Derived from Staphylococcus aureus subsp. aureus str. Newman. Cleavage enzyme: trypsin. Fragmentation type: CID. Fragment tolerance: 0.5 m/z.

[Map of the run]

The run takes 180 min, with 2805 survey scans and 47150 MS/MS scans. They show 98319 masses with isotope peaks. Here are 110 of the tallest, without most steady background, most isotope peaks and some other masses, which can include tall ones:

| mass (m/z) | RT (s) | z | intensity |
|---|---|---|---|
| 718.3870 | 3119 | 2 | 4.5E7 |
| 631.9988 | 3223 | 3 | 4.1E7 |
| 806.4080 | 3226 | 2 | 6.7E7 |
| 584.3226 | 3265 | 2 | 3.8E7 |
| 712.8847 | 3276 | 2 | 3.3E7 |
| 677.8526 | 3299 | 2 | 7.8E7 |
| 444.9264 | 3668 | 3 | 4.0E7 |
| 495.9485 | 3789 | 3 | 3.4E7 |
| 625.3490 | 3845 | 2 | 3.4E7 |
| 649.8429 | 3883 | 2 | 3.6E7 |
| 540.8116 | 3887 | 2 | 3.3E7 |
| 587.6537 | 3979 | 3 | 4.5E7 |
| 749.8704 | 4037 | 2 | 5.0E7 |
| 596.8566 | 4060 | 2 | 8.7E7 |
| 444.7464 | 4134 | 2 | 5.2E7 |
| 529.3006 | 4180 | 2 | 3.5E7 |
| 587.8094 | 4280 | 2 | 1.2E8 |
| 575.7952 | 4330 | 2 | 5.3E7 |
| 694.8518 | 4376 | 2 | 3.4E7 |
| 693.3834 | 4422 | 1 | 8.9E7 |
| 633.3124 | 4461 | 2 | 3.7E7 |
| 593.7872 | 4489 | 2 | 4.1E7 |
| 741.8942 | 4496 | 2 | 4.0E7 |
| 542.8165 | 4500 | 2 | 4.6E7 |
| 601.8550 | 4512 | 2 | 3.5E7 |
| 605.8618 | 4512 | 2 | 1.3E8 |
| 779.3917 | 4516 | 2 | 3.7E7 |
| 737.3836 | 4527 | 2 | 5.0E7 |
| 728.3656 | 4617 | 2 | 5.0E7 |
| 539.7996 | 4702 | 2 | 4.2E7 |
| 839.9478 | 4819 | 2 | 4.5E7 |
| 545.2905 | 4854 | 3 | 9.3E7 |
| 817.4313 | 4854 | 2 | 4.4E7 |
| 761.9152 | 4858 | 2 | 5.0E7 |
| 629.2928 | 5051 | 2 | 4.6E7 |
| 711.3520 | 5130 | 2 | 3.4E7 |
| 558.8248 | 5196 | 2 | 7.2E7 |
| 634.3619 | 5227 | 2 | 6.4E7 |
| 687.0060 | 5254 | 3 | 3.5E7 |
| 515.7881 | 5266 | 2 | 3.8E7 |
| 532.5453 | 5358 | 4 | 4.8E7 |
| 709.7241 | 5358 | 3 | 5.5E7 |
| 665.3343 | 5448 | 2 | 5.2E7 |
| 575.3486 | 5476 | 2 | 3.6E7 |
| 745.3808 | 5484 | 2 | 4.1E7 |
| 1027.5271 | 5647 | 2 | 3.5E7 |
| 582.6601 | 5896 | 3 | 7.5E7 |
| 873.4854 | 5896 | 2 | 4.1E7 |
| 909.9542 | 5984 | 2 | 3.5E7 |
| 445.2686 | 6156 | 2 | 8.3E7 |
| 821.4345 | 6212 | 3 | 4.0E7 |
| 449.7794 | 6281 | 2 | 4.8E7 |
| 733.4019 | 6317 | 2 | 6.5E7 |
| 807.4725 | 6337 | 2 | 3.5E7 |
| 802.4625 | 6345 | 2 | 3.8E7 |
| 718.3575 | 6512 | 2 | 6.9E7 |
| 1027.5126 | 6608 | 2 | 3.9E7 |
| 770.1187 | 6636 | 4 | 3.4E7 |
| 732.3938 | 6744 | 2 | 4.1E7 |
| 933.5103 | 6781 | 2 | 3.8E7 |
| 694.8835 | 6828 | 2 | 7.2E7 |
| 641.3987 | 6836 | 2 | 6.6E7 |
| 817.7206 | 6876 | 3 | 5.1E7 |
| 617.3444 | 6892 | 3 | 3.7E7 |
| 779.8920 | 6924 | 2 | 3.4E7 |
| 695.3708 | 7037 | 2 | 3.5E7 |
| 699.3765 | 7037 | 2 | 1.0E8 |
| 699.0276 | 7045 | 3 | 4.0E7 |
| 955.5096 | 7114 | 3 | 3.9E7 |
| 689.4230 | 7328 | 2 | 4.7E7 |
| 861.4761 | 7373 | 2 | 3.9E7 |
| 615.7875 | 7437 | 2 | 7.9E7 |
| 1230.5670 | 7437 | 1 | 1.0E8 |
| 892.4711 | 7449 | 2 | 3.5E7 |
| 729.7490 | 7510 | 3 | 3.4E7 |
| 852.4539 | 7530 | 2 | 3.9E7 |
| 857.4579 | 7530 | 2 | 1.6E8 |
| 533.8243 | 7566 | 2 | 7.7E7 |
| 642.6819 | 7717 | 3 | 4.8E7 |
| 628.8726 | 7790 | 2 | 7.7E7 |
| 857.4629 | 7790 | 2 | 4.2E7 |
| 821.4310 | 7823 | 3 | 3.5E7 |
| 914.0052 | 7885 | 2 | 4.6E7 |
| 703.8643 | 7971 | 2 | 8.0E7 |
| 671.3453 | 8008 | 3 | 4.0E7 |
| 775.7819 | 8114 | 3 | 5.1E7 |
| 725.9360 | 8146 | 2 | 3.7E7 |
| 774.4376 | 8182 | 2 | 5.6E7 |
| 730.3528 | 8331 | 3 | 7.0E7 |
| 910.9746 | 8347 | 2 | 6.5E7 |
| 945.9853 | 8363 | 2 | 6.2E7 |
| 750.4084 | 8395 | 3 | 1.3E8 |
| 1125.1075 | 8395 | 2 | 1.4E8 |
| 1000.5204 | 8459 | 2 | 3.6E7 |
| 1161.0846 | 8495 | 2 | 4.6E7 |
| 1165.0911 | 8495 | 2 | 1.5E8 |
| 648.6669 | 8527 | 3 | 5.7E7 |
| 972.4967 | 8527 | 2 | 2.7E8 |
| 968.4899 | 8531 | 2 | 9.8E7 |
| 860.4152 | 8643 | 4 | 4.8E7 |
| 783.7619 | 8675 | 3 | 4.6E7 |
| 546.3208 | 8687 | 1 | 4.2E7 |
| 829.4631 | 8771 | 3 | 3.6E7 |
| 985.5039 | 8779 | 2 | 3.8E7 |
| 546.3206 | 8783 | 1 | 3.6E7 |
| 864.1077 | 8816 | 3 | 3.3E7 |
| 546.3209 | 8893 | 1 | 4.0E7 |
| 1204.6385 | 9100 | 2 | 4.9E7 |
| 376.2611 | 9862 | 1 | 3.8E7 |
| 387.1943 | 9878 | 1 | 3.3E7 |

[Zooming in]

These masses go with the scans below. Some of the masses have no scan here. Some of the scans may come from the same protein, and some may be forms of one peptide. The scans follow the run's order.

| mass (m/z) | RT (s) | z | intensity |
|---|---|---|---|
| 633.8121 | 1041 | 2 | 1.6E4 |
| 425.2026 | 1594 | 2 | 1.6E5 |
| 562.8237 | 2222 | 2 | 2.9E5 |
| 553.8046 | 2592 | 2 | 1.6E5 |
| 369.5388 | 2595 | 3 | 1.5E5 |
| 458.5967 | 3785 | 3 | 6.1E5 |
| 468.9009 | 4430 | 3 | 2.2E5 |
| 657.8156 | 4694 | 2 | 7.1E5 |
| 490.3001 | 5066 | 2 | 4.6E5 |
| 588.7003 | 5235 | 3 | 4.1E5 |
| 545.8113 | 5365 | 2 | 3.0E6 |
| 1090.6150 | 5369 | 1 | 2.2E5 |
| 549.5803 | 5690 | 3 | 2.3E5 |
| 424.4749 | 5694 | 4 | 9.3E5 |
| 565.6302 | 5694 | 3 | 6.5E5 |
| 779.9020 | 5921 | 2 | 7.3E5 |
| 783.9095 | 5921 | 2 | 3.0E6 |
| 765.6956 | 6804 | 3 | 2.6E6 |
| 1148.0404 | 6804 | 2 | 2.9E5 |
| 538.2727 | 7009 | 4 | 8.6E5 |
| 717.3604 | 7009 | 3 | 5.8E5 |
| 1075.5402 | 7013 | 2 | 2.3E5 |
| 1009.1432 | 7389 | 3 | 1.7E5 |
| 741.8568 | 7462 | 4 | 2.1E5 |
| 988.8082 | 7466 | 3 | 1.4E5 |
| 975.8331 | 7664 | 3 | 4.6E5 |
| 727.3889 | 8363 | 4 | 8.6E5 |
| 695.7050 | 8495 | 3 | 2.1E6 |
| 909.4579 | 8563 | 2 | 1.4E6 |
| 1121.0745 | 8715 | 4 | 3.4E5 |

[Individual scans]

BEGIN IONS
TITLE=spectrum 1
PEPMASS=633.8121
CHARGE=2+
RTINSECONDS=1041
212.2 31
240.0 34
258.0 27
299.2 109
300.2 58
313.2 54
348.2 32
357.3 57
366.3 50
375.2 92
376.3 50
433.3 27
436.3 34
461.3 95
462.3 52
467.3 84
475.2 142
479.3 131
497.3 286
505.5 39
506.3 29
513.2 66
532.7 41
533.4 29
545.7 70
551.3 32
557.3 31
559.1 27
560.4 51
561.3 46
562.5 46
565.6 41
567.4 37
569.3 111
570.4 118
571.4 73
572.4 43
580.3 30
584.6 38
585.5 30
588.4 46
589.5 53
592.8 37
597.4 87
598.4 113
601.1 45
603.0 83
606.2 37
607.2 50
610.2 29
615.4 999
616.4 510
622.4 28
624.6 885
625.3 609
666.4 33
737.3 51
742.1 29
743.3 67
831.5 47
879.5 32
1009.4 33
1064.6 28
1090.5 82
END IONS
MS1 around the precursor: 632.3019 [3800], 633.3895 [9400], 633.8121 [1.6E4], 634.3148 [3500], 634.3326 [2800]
Annotation: y3 (436.3), y4 (551.3), y5 (666.4), b7 (831.5), y7^2 or b8-18^2 (475.2), parent-18^2 (624.6)
Potential peptides: {"TTDFK(+8.01)DDK(+8.01)DR(+10.01)": 0.55}
From: Arginine--tRNA ligase (argS, A6QER9), if the peptide is right

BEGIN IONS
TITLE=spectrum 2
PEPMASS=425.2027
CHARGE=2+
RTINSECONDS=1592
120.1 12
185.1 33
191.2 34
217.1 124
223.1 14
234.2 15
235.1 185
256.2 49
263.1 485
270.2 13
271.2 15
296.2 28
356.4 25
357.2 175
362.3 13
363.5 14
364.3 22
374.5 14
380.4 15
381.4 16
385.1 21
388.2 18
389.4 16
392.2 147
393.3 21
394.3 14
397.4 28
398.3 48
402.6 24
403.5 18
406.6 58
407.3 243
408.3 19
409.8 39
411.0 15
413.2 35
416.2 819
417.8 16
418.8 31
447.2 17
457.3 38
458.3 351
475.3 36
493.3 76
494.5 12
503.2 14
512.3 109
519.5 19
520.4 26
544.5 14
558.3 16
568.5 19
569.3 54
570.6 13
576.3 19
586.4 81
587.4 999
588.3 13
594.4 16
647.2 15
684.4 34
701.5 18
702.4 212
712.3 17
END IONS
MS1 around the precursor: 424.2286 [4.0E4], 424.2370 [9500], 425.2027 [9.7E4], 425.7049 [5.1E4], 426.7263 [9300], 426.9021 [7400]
Annotation: y1 (185.1), y2 (256.2), y3 (357.2), y4 (458.3), y5 (587.4), y6 (702.4), b2 (263.1), b3 (392.2), b4 (493.3), y5-18 (569.3), y6-18 (684.4), b4-18 (475.3), a2 (235.1), a3 (364.3), parent-18^2 (416.2), b3 M+1 (393.3), y5 M+1 (588.3)
Potential peptides: {"FDETTAR(+10.01)": 0.99}
From: Coproheme decarboxylase (chdC, A6QEP0)

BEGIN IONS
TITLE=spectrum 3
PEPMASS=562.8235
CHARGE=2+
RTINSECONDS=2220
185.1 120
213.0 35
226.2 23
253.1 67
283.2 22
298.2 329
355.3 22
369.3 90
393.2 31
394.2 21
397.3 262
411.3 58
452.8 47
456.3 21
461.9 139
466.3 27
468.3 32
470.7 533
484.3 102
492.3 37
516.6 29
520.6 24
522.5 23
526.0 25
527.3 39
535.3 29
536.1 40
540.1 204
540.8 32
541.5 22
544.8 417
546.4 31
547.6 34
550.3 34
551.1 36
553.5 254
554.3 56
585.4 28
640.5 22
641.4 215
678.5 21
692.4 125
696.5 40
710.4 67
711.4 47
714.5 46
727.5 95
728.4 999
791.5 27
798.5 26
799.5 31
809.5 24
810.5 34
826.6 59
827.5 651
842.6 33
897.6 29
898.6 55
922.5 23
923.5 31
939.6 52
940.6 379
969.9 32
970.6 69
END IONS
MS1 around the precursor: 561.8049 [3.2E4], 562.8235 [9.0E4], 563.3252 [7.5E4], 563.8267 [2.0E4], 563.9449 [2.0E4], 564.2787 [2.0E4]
Annotation: y2 (283.2), y3 (411.3), y4 (540.1), y5 (641.4), y6 (728.4), y7 (827.5), y8 (940.6), y8^2 (470.7), b2 (185.1), b3 (298.2), b4 (397.3), b5 (484.3), b6 (585.4), b7 (714.5), b8 (842.6), b9 (970.6), y3-18 (393.2), y6-18 (710.4), y7-18 (809.5), y7-17 (810.5), y8-18 (922.5), y8-17 (923.5), y8-18^2 (461.9), b5-18 (466.3), b7-18 (696.5), a4 (369.3), parent-18^2 (553.5)
Potential peptides: {"AIIVSTEQQK(+8.01)": 0.99}
From: Glycosyl transferase, group 1 family protein (NWMN_0527, A0A0H3KB58)

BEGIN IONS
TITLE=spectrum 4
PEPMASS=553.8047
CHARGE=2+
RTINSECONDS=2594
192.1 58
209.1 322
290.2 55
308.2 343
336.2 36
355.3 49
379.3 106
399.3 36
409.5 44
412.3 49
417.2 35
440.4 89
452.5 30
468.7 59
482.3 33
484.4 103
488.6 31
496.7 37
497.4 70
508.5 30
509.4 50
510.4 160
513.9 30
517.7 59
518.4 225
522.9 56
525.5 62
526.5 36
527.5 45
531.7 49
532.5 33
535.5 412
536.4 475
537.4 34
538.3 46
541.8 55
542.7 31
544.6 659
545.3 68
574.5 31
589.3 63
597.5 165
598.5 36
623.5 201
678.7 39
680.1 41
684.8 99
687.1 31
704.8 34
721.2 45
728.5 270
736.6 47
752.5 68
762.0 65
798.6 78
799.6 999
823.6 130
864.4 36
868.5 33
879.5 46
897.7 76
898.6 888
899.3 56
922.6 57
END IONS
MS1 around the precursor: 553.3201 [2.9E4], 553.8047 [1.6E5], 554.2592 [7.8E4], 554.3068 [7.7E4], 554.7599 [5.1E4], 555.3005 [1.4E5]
Annotation: y3 (355.3), y4 (484.4), y5 (597.5), y6 (728.5), y7 (799.6), y8 (898.6), y9^2 (518.4), b2 (209.1), b3 (308.2), b4 (379.3), b5 (510.4), b6 (623.5), b7 (752.5), b8 (823.6), b9 (922.6), a5 (482.3), parent-18^2 (544.6), y5 M+1 (598.5)
Potential peptides: {"AHVAMIEAVR(+10.01)": 0.99}
From: Arginine--tRNA ligase (argS, A6QER9)

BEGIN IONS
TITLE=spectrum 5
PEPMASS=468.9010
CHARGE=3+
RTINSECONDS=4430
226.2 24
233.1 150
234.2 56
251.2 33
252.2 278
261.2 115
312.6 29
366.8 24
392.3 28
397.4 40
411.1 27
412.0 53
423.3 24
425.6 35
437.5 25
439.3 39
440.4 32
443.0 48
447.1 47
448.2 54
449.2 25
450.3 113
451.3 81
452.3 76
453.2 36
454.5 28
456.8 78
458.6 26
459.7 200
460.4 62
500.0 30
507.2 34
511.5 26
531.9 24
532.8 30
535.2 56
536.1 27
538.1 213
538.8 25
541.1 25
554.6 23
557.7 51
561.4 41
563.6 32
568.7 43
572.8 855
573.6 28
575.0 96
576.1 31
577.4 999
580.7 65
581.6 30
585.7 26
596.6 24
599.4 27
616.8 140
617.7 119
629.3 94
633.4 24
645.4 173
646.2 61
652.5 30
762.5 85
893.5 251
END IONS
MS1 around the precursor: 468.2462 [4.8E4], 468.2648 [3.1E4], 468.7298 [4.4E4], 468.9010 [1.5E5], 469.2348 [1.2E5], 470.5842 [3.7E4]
Annotation: y2 (252.2), y9^2 (572.8), y10^2 (629.3), b2 (261.2), b3 (392.3), b9^2 (577.4), b10-18^2 (616.8), a2 (233.1)
Potential peptides: {"FLMYAHFQDPK(+8.01)": 0.98}
From: Glycosyl transferase, group 1 family protein (NWMN_0527, A0A0H3KB58)

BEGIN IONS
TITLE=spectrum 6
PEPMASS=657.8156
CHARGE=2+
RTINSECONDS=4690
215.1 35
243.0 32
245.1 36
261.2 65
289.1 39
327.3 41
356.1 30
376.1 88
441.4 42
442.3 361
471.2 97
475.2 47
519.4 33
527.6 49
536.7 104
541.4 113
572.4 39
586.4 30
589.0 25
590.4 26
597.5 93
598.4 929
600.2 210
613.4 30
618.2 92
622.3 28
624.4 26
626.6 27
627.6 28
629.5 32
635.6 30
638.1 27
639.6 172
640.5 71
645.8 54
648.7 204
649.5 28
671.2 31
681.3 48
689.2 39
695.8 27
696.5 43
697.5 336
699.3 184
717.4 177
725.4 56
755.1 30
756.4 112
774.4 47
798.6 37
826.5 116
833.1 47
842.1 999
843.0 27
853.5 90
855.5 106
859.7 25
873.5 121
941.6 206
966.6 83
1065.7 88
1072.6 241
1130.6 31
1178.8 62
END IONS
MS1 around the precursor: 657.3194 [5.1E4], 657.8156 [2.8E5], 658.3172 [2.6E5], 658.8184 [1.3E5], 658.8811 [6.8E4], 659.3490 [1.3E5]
Annotation: y3 (327.3), y4 (442.3), y5 (541.4), y6 (598.4), y7 (697.5), y8 (826.5), y9 (941.6), y10 (1072.6), y10^2 (536.7), b5 (618.2), b6 (717.4), b7 (774.4), b8 (873.5), b11 (1130.6), b4-18 (471.2), b5-18 (600.2), b6-18 (699.3), b7-18 (756.4), b8-18 (855.5), a2 (215.1), a5 (590.4), parent-18^2 (648.7)
Potential peptides: {"EIMDEVGVDAAR(+10.01)": 0.99}
From: Arginine--tRNA ligase (argS, A6QER9)

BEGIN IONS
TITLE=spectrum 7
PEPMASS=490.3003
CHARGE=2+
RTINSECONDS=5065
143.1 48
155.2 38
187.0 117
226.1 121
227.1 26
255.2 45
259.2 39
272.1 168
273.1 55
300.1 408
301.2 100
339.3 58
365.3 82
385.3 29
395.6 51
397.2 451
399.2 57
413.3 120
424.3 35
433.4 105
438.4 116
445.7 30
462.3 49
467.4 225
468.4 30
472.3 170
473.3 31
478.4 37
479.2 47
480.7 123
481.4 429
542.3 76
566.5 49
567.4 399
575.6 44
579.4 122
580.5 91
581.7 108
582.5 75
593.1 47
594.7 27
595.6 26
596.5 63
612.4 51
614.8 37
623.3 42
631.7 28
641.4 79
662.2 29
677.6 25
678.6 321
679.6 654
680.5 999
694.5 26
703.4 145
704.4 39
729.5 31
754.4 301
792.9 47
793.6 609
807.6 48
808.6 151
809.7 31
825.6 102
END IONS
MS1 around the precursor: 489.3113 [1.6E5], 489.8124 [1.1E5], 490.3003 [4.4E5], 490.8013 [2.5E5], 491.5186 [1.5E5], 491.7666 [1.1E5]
Annotation: y1 (155.2), y2 (226.1), y3 (339.3), y4 (438.4), y5 (567.4), y6 (680.5), y7 (793.6), y7^2 (397.2), b2 (187.0), b3 (300.1), b4 (413.3), b5 (542.3), b6 (641.4), b7 (754.4), b8 (825.6), b6-18 (623.3), b8-18 (807.6), a3 (272.1), parent-18^2 (481.4)
Potential peptides: {"GEILEVLAK(+8.01)": 0.99}
From: Arginine--tRNA ligase (argS, A6QER9)

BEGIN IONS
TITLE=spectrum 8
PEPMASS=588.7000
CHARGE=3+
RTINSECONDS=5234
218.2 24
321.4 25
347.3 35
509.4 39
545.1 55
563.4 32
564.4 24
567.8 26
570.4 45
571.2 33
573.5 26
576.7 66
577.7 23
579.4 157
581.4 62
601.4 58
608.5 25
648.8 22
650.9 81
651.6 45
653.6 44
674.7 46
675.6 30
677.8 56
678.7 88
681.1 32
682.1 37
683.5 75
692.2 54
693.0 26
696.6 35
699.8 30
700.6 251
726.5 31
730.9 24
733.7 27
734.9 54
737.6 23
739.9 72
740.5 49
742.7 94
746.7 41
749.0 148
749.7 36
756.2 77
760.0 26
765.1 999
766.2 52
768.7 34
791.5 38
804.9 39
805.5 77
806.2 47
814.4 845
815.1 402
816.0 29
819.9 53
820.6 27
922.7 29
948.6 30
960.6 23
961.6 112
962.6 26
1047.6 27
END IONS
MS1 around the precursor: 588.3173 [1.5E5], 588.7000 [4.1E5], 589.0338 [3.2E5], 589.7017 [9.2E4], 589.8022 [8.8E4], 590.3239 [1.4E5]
Annotation: y5 (581.4), y6 (696.6), y10^2 (601.4), y11^2 (650.9), y12^2 (700.6), y13^2 (765.1), y14^2 (814.4), b13^2 (749.0), b2-18 (218.2), b3-18 (347.3)
Potential peptides: {"K(+8.01)VEVVIR(+10.01)PEDISLIK(+8.01)": 0.99}
From: Spermidine/putrescine import ATP-binding protein PotA (potA, Q99V03)

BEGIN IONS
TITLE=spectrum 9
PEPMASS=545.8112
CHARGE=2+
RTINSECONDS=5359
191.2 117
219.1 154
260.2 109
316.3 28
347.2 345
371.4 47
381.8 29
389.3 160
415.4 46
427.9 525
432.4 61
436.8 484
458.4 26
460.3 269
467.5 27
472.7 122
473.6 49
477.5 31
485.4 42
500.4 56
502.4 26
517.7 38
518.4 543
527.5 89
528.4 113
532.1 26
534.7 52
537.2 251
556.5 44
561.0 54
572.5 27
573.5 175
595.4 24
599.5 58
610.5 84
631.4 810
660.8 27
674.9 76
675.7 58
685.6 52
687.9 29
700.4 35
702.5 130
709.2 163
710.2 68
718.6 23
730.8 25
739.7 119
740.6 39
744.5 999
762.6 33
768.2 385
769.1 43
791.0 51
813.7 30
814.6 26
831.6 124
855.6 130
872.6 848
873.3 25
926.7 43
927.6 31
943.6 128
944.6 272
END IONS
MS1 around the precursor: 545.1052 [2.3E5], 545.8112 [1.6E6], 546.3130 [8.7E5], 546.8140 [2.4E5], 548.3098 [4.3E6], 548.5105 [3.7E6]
Annotation: y2 (260.2), y3 (389.3), y4 (518.4), y5 (631.4), y5^2 (316.3), y6 (744.5), y7 (872.6), y7^2 (436.8), y8 (943.6), b2 (219.1), b3 (347.2), b4 (460.3), b5 (573.5), b6 (702.5), b7 (831.6), b8 (944.6), y4-18 (500.4), y7-17 (855.6), y7-18^2 (427.9), a2 (191.2), parent-18^2 (537.2)
Potential peptides: {"FAQLLEEIK": 0.99}
From: Type VII secretion system extracellular protein A (esxA, P0C046)

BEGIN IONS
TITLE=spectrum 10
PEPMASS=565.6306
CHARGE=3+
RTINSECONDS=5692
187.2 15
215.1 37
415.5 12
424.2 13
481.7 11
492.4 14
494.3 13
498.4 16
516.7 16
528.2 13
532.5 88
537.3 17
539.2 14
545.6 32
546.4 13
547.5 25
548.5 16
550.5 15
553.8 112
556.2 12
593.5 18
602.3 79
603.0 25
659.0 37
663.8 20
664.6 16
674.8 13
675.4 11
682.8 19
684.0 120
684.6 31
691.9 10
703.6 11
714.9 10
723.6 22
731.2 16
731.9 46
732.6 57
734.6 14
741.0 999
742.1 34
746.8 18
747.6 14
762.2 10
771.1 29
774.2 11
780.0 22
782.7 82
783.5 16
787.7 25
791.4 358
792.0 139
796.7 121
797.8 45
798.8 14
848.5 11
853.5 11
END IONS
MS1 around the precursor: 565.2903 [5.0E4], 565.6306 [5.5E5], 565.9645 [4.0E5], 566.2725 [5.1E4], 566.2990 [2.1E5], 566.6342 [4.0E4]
Annotation: y9^2 (545.6), y10^2 (602.3), y11^2 (684.0), y12^2 (741.0), y13^2 (791.4), b2 (215.1), b13^2 (771.1), y12-18^2 (731.9), y13-18^2 (782.7)
Potential peptides: {"ITNYIQDLASHFHK(+8.01)": 0.99}
From: Arginine--tRNA ligase (argS, A6QER9)

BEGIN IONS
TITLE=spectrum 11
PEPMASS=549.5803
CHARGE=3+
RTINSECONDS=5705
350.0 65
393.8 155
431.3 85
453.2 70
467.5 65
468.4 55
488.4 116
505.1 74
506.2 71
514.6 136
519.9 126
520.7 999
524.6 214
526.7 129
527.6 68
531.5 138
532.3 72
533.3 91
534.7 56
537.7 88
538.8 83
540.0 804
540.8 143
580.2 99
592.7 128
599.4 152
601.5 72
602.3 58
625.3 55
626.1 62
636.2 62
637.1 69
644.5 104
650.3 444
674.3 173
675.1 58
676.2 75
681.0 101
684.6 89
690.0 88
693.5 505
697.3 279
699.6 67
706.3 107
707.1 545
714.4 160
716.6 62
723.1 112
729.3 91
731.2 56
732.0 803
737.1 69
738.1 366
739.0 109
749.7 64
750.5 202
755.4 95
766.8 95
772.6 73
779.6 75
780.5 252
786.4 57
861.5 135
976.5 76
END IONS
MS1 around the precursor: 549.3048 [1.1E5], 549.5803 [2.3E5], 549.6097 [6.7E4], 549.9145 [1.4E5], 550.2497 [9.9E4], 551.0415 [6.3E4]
Annotation: y5 (599.4), y6 (714.4), y7 (861.5), y7^2 (431.3), y8 (976.5), y11^2 (674.3), y12^2 (732.0), y13^2 (780.5), y13^3 (520.7), b7 (786.4), b7^2 (393.8), b8^2 (467.5), b13-18^2 (738.1)
Potential peptides: {"SPDSHFDFDMELAK(+8.01)": 0.99}
From: Arginine--tRNA ligase (argS, A6QER9)

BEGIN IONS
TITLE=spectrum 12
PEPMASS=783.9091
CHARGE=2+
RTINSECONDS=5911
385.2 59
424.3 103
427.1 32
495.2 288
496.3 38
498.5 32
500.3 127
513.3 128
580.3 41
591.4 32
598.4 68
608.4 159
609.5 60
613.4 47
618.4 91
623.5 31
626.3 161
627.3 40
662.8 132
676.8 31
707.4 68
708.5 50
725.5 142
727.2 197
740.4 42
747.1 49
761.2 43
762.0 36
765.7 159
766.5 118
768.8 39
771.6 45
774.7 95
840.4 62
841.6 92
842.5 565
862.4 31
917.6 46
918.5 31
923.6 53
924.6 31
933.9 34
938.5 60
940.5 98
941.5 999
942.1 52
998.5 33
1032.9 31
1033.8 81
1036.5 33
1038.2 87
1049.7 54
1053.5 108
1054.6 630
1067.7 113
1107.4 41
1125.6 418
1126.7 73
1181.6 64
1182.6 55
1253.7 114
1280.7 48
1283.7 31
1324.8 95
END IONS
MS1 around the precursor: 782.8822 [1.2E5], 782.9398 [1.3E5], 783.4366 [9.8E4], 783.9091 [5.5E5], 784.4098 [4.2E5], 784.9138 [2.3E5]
Annotation: y3 (385.2), y4 (500.3), y5 (613.4), y7 (842.5), y8 (941.5), y9 (1054.6), y10 (1125.6), y11 (1253.7), y12 (1324.8), y12^2 (662.8), b5 (513.3), b6 (626.3), b7 (725.5), b8 (840.4), b10 (1067.7), b11 (1182.6), b12 (1283.7), y8-18 (923.6), y9-18 (1036.5), y11-18^2 (618.4), b4-18 (424.3), b5-18 (495.2), b6-18 (608.4), b7-18 (707.4), b10-18 (1049.7), a6 (598.4), y10 M+1 (1126.7)
Potential peptides: {"EIAQAIVDNLDTEK(+8.01)": 0.99}
From: Arginine--tRNA ligase (argS, A6QER9)

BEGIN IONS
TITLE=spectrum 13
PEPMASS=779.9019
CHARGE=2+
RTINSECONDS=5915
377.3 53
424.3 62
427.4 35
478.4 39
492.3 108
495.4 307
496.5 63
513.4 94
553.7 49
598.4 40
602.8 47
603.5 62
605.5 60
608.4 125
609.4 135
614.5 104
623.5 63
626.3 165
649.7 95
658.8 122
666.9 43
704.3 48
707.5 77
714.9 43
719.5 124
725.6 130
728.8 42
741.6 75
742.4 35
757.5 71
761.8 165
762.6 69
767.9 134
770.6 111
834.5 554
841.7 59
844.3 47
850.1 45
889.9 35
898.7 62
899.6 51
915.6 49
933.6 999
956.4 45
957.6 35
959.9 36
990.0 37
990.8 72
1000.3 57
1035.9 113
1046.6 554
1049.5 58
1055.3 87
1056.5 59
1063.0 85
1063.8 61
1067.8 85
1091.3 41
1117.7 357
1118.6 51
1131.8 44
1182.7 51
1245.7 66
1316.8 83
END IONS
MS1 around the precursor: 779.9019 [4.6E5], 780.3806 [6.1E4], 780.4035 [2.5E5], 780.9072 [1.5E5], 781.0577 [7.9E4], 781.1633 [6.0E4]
Against scan 12, this peptide measures about 8.01 Da lighter. Recurring here: scan 12's b5, b6, b7, b10 and b11. Moved by the same mass: scan 12's y3 to 377.3, y4 to 492.3, y5 to 605.5, y7 to 834.5, y8 to 933.6.
Annotation: y3 (377.3), y4 (492.3), y5 (605.5), y6 (719.5), y7 (834.5), y8 (933.6), y9 (1046.6), y10 (1117.7), y11 (1245.7), y11^2 (623.5), y12 (1316.8), y12^2 (658.8), b5 (513.4), b6 (626.3), b7 (725.6), b10 (1067.8), b11 (1182.7), y11-18^2 (614.5), b4-18 (424.3), b5-18 (495.4), b6-18 (608.4), b6-17 (609.4), b7-18 (707.5), a6 (598.4), b5-18 M+1 (496.5), y10 M+1 (1118.6)
Potential peptides: {"EIAQAIVDNLDTEK": 0.99}
From: Arginine--tRNA ligase (argS, A6QER9)

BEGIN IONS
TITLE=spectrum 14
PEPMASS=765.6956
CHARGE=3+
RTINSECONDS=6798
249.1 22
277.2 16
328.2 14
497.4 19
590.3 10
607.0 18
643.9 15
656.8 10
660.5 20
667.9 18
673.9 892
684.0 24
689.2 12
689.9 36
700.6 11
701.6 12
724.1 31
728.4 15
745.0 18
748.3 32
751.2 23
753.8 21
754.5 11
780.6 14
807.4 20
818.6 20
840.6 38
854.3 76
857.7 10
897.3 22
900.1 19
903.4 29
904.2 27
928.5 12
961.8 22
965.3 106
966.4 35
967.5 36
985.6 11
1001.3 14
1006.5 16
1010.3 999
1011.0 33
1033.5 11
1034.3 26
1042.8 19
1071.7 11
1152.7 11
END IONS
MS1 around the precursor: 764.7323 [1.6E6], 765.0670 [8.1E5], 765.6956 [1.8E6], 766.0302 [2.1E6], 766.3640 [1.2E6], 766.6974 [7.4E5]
Annotation: y6 (807.4), y7 (967.5), y13^2 (840.6), y14^2 (897.3), y15^2 (961.8), y16^2 (1010.3), y16^3 (673.9), b13^2 (818.6)
Potential peptides: {"LYPELPHSDYIC(+57.02)FYPMNK(+8.01)": 0.90}
From: Coproheme decarboxylase (chdC, A6QEP0)

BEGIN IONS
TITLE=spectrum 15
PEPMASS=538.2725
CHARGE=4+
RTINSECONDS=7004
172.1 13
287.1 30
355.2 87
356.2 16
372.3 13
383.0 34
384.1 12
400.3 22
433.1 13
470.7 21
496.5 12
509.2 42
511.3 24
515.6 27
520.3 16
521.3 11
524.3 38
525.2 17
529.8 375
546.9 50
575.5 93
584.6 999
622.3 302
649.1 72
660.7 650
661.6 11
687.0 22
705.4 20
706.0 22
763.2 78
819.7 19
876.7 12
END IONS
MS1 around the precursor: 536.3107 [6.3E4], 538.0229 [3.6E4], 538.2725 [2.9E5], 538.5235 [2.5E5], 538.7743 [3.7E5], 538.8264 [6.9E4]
Annotation: y8^2 (511.3), y11^2 (649.1), y12^2 (705.4), y12^3 (470.7), y13^2 (763.2), y13^3 (509.2), y15^3 (584.6), y16^3 (622.3), y17^3 (660.7), b3 (287.1), b4 (400.3), b10^2 (529.8), y4 or y10^2 (575.5)
Potential peptides: {"GNDILIDLFGADHHGYINR(+10.01)": 0.99}
From: Arginine--tRNA ligase (argS, A6QER9)

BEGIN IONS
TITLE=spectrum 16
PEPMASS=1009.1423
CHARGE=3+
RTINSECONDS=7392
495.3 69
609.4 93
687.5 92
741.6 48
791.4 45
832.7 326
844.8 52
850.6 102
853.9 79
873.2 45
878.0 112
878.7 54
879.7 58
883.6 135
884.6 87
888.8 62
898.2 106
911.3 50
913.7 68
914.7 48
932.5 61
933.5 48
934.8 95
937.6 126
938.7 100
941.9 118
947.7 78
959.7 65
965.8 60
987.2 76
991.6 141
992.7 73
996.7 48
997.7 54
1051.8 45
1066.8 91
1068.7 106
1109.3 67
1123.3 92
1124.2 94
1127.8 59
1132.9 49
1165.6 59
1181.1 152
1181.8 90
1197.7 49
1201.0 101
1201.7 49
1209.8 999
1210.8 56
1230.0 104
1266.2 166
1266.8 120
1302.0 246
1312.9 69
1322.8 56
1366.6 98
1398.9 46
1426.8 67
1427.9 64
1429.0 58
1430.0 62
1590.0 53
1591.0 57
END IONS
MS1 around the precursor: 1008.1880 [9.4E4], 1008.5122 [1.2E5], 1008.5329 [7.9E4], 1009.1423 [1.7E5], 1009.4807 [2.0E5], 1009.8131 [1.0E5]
Annotation: y12 (1322.8), y15^2 (832.7), y16^2 (898.2), y17^2 (941.9), y19^2 (1066.8), y21^2 (1181.1), y22^2 (1209.8), y23^2 (1266.2), y24^2 (1302.0), y25^2 (1366.6), b4 (495.3), b22^2 (1230.0), y8-18 (913.7), y8-18 M+1 (914.7)
Potential peptides: {"FFEALGDNSYSMPEDGYNGK(+8.01)DIIEIGK(+8.01)": 0.90}
From: Arginine--tRNA ligase (argS, A6QER9)

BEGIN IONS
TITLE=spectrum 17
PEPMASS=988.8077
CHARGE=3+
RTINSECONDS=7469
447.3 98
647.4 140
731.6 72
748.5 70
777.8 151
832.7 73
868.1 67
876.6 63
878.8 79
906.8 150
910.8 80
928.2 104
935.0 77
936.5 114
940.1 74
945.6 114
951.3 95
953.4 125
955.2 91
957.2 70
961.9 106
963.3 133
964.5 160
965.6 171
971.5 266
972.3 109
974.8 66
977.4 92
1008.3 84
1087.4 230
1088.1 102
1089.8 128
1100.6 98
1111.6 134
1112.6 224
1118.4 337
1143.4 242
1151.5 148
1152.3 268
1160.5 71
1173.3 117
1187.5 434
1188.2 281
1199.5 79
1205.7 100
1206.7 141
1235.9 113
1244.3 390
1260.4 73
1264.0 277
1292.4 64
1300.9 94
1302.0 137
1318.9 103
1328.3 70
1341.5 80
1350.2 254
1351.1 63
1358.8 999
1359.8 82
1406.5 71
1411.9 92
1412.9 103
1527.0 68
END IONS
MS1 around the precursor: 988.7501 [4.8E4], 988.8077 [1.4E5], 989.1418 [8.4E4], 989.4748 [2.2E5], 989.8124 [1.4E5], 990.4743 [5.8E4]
Annotation: y3 (447.3), y5 (647.4), y6 (748.5), y8 (964.5), y9 (1111.6), y11 (1411.9), y17^2 (1087.4), y18^2 (1151.5), y19^2 (1187.5), y21^2 (1300.9), y21^3 (868.1), y23^3 (951.3), b13^2 (777.8), b22^2 (1341.5)
Potential peptides: {"LK(+8.01)NDLAEFNTHFDNWFSETSLYEK(+8.01)": 0.99}
From: Arginine--tRNA ligase (argS, A6QER9)

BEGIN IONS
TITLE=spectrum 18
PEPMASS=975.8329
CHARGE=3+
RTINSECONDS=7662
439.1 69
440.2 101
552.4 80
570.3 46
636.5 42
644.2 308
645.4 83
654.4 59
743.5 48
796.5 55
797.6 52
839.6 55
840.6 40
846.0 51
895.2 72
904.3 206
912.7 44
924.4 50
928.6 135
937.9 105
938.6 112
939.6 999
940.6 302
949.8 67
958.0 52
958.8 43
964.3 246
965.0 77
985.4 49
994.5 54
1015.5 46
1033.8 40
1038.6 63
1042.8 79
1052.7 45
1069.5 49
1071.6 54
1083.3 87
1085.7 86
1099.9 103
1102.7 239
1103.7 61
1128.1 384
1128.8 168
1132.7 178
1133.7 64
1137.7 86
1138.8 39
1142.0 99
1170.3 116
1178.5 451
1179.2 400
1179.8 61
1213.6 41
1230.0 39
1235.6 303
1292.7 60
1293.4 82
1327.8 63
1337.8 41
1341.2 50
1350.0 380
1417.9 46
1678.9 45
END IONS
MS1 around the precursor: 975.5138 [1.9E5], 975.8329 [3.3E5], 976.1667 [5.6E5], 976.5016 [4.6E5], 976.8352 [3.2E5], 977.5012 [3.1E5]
Annotation: y5 (644.2), y6 (743.5), y8 (939.6), y9 (1102.7), y15^2 (928.6), y18^2 (1099.9), y19^2 (1128.1), y20^2 (1178.5), y21^2 (1235.6), y22^2 (1292.7), y23^2 (1350.0), b5 (570.3), b16^2 (912.7), b20^2 (1142.0), y10-17 (1213.6), y14-18^2 (846.0), b4-18 (439.1), b4-17 (440.2), b6-17 (654.4), b9-17 (938.6), b15-17 (1678.9), b16-17^2 (904.3), b19-18^2 (1083.3), b20-18^2 (1132.7), y5 M+1 (645.4), y8 M+1 (940.6), y9 M+1 (1103.7)
Potential peptides: {"QVNDITGNIDFDK(+8.01)LNQYPVVPMNFK(+8.01)": 0.99}
From: YpoC-like domain-containing protein (NWMN_1362, A0A0H3K8K3)

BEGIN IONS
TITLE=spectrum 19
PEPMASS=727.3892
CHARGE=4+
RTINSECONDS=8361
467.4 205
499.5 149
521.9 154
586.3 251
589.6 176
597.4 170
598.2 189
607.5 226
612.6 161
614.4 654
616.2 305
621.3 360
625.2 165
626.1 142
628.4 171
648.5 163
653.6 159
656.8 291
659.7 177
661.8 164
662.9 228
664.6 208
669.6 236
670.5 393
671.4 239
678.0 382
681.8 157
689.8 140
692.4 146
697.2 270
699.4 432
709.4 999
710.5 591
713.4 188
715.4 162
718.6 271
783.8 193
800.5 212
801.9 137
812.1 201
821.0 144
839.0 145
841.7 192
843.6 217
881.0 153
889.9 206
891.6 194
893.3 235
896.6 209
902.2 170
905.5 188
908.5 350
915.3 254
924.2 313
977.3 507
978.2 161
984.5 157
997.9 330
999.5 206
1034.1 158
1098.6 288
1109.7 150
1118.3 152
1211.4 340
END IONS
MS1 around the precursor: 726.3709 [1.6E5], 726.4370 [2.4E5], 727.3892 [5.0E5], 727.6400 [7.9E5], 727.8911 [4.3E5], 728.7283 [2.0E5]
Annotation: none made
Potential peptides: unassigned

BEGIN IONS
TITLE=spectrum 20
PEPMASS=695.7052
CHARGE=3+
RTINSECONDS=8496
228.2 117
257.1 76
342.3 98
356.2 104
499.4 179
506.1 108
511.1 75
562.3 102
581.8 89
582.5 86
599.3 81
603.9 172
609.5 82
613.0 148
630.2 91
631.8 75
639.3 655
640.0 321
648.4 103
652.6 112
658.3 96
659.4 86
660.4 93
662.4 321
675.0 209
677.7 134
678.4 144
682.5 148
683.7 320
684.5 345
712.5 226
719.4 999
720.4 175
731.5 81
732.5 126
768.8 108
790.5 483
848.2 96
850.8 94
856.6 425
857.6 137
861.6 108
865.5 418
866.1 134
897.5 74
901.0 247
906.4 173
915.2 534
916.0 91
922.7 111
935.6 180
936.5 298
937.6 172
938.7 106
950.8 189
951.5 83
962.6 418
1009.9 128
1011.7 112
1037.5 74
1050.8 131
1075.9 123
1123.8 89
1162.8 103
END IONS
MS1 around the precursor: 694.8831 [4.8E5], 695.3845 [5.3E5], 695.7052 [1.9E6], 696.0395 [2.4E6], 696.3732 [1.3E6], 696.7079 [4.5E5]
Annotation: y4 (499.4), y5 (662.4), y6 (719.4), y7 (790.5), y8 (861.6), y9 (962.6), y17^2 (865.5), y18^2 (915.2), y19^2 (950.8), b3 (257.1), b4 (356.2), b7 (599.3), b8 (712.5), b10 (897.5), b11^2 (506.1), b12 (1123.8), b13^2 (613.0), b14^2 (648.4), b15^2 (683.7), y17-18^2 (856.6), b6-17 (511.1), b13-18^2 (603.9), b14-18^2 (639.3), b15-18^2 (675.0), y6 M+1 (720.4)
Potential peptides: {"NAAVGDALANILTAAGYNVTR(+10.01)": 0.99}
From: Arginine--tRNA ligase (argS, A6QER9)

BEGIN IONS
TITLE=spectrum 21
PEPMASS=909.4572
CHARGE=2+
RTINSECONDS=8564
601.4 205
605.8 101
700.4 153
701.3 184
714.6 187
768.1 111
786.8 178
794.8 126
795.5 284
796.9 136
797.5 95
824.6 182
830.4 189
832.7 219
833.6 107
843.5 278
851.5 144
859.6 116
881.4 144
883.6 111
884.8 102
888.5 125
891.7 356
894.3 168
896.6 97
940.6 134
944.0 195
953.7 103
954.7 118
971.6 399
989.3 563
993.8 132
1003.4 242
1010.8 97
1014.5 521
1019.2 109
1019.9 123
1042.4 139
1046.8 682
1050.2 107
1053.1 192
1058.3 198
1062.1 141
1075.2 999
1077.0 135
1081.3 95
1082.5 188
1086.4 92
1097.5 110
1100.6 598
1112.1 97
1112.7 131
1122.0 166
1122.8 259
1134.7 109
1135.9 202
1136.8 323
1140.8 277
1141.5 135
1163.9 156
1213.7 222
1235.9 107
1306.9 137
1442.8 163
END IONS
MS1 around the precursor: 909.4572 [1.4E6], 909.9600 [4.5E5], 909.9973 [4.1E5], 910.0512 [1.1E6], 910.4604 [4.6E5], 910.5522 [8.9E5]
Annotation: y5 (601.4), y6 (714.6), y7 (843.5), y8 (971.6), y9 (1100.6), y10 (1213.7), y12 (1442.8), y13^2 (795.5), b6-18 (700.4), b6-17 (701.3), b7-17 (830.4), b9-18 (1086.4)
Potential peptides: {"EVFDNLEQEIDLFAK(+8.01)": 0.99}
From: YpoC-like domain-containing protein (NWMN_1362, A0A0H3K8K3)

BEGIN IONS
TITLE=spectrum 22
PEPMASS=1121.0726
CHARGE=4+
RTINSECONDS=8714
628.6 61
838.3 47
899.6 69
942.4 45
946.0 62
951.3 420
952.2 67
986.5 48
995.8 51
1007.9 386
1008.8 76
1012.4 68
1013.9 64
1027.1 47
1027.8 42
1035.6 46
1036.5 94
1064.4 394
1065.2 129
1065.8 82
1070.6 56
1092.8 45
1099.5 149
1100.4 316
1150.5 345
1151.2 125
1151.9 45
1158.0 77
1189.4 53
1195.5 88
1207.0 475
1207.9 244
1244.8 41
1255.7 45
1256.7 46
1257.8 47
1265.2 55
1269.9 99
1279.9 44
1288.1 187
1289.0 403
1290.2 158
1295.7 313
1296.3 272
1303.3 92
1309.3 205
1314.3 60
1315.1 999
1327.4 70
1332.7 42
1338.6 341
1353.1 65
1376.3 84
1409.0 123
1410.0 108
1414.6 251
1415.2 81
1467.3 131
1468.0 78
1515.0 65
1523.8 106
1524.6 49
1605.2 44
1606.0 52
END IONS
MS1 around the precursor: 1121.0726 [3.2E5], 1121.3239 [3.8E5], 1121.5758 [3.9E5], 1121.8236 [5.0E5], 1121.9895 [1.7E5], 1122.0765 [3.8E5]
Annotation: y17^2 (951.3), y18^2 (1007.9), y20^2 (1099.5), y21^2 (1150.5), y22^2 (1207.0), y23^2 (1288.1), y25^2 (1409.0), y27^2 (1523.8), y34^3 (1295.7), b9 (899.6), b10 (1012.4), y9-17 (1036.5), b12-18 (1255.7), y19^2 or y28-18^3 (1064.4)
Potential peptides: {"QIDIAGPGFINFYLDNQYLTAIIPEAIEK(+8.01)GDQFGHVNESK(+8.01)": 0.90}
From: Arginine--tRNA ligase (argS, A6QER9)

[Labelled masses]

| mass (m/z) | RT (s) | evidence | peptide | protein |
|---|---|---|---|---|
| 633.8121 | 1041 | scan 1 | TTDFK(+8.01)DDK(+8.01)DR(+10.01) (uncertain) | argS, if the peptide is right |
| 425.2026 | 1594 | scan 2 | FDETTAR(+10.01) | chdC |
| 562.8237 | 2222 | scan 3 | AIIVSTEQQK(+8.01) | Glycosyl transferase, group 1 family protein (A0A0H3KB58) |
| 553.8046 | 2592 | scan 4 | AHVAMIEAVR(+10.01) | argS |
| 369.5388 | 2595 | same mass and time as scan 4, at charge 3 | AHVAMIEAVR(+10.01) | argS |
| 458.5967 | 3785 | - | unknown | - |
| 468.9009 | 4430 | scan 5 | FLMYAHFQDPK(+8.01) | Glycosyl transferase, group 1 family protein (A0A0H3KB58) |
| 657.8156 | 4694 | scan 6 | EIMDEVGVDAAR(+10.01) | argS |
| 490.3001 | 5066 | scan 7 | GEILEVLAK(+8.01) | argS |
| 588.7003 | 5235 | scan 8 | K(+8.01)VEVVIR(+10.01)PEDISLIK(+8.01) | potA |
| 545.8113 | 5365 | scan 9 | FAQLLEEIK | esxA |
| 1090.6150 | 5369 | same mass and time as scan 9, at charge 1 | FAQLLEEIK | esxA |
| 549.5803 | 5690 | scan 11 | SPDSHFDFDMELAK(+8.01) | argS |
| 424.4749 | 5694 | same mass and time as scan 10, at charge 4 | ITNYIQDLASHFHK(+8.01) | argS |
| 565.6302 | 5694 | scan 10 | ITNYIQDLASHFHK(+8.01) | argS |
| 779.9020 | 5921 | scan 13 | EIAQAIVDNLDTEK | argS |
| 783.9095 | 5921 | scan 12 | EIAQAIVDNLDTEK(+8.01) | argS |
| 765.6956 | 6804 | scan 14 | LYPELPHSDYIC(+57.02)FYPMNK(+8.01) | chdC |
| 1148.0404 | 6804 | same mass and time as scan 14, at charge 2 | LYPELPHSDYIC(+57.02)FYPMNK(+8.01) | chdC |
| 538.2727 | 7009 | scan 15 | GNDILIDLFGADHHGYINR(+10.01) | argS |
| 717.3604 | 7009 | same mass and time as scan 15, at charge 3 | GNDILIDLFGADHHGYINR(+10.01) | argS |
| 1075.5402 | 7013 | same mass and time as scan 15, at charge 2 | GNDILIDLFGADHHGYINR(+10.01) | argS |
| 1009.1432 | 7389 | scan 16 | FFEALGDNSYSMPEDGYNGK(+8.01)DIIEIGK(+8.01) | argS |
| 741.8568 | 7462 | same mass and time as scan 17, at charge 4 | LK(+8.01)NDLAEFNTHFDNWFSETSLYEK(+8.01) | argS |
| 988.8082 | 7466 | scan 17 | LK(+8.01)NDLAEFNTHFDNWFSETSLYEK(+8.01) | argS |
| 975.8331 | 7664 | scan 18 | QVNDITGNIDFDK(+8.01)LNQYPVVPMNFK(+8.01) | YpoC-like domain-containing protein (A0A0H3K8K3) |
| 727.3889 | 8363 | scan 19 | unknown | - |
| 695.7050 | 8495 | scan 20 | NAAVGDALANILTAAGYNVTR(+10.01) | argS |
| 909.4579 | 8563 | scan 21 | EVFDNLEQEIDLFAK(+8.01) | YpoC-like domain-containing protein (A0A0H3K8K3) |
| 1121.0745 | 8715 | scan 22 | QIDIAGPGFINFYLDNQYLTAIIPEAIEK(+8.01)GDQFGHVNESK(+8.01) | argS |

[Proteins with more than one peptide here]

- Scans 2 and 14: 2 peptides of Coproheme decarboxylase (chdC, A6QEP0). These scans cover residues 132-149 and 219-225 of its 250 residues.
- Scans 3 and 5: 2 peptides of Glycosyl transferase, group 1 family protein (NWMN_0527, A0A0H3KB58). These scans cover residues 108-118 and 277-286 of its 496 residues.
- Scans 4, 6, 7, 10, 11, 12, 13, 15, 16, 17, 20 and 22: 11 peptides of Arginine--tRNA ligase (argS, A6QER9). These scans cover residues 62-75, 80-119, 143-163, 185-211, 244-276, 329-347, 393-404, 411-424, 496-509 and 526-535 of its 553 residues. Scan 1 may belong here too.
- Scans 18 and 21: 2 peptides of YpoC-like domain-containing protein (NWMN_1362, A0A0H3K8K3). These scans cover residues 7-21 and 47-71 of its 113 residues.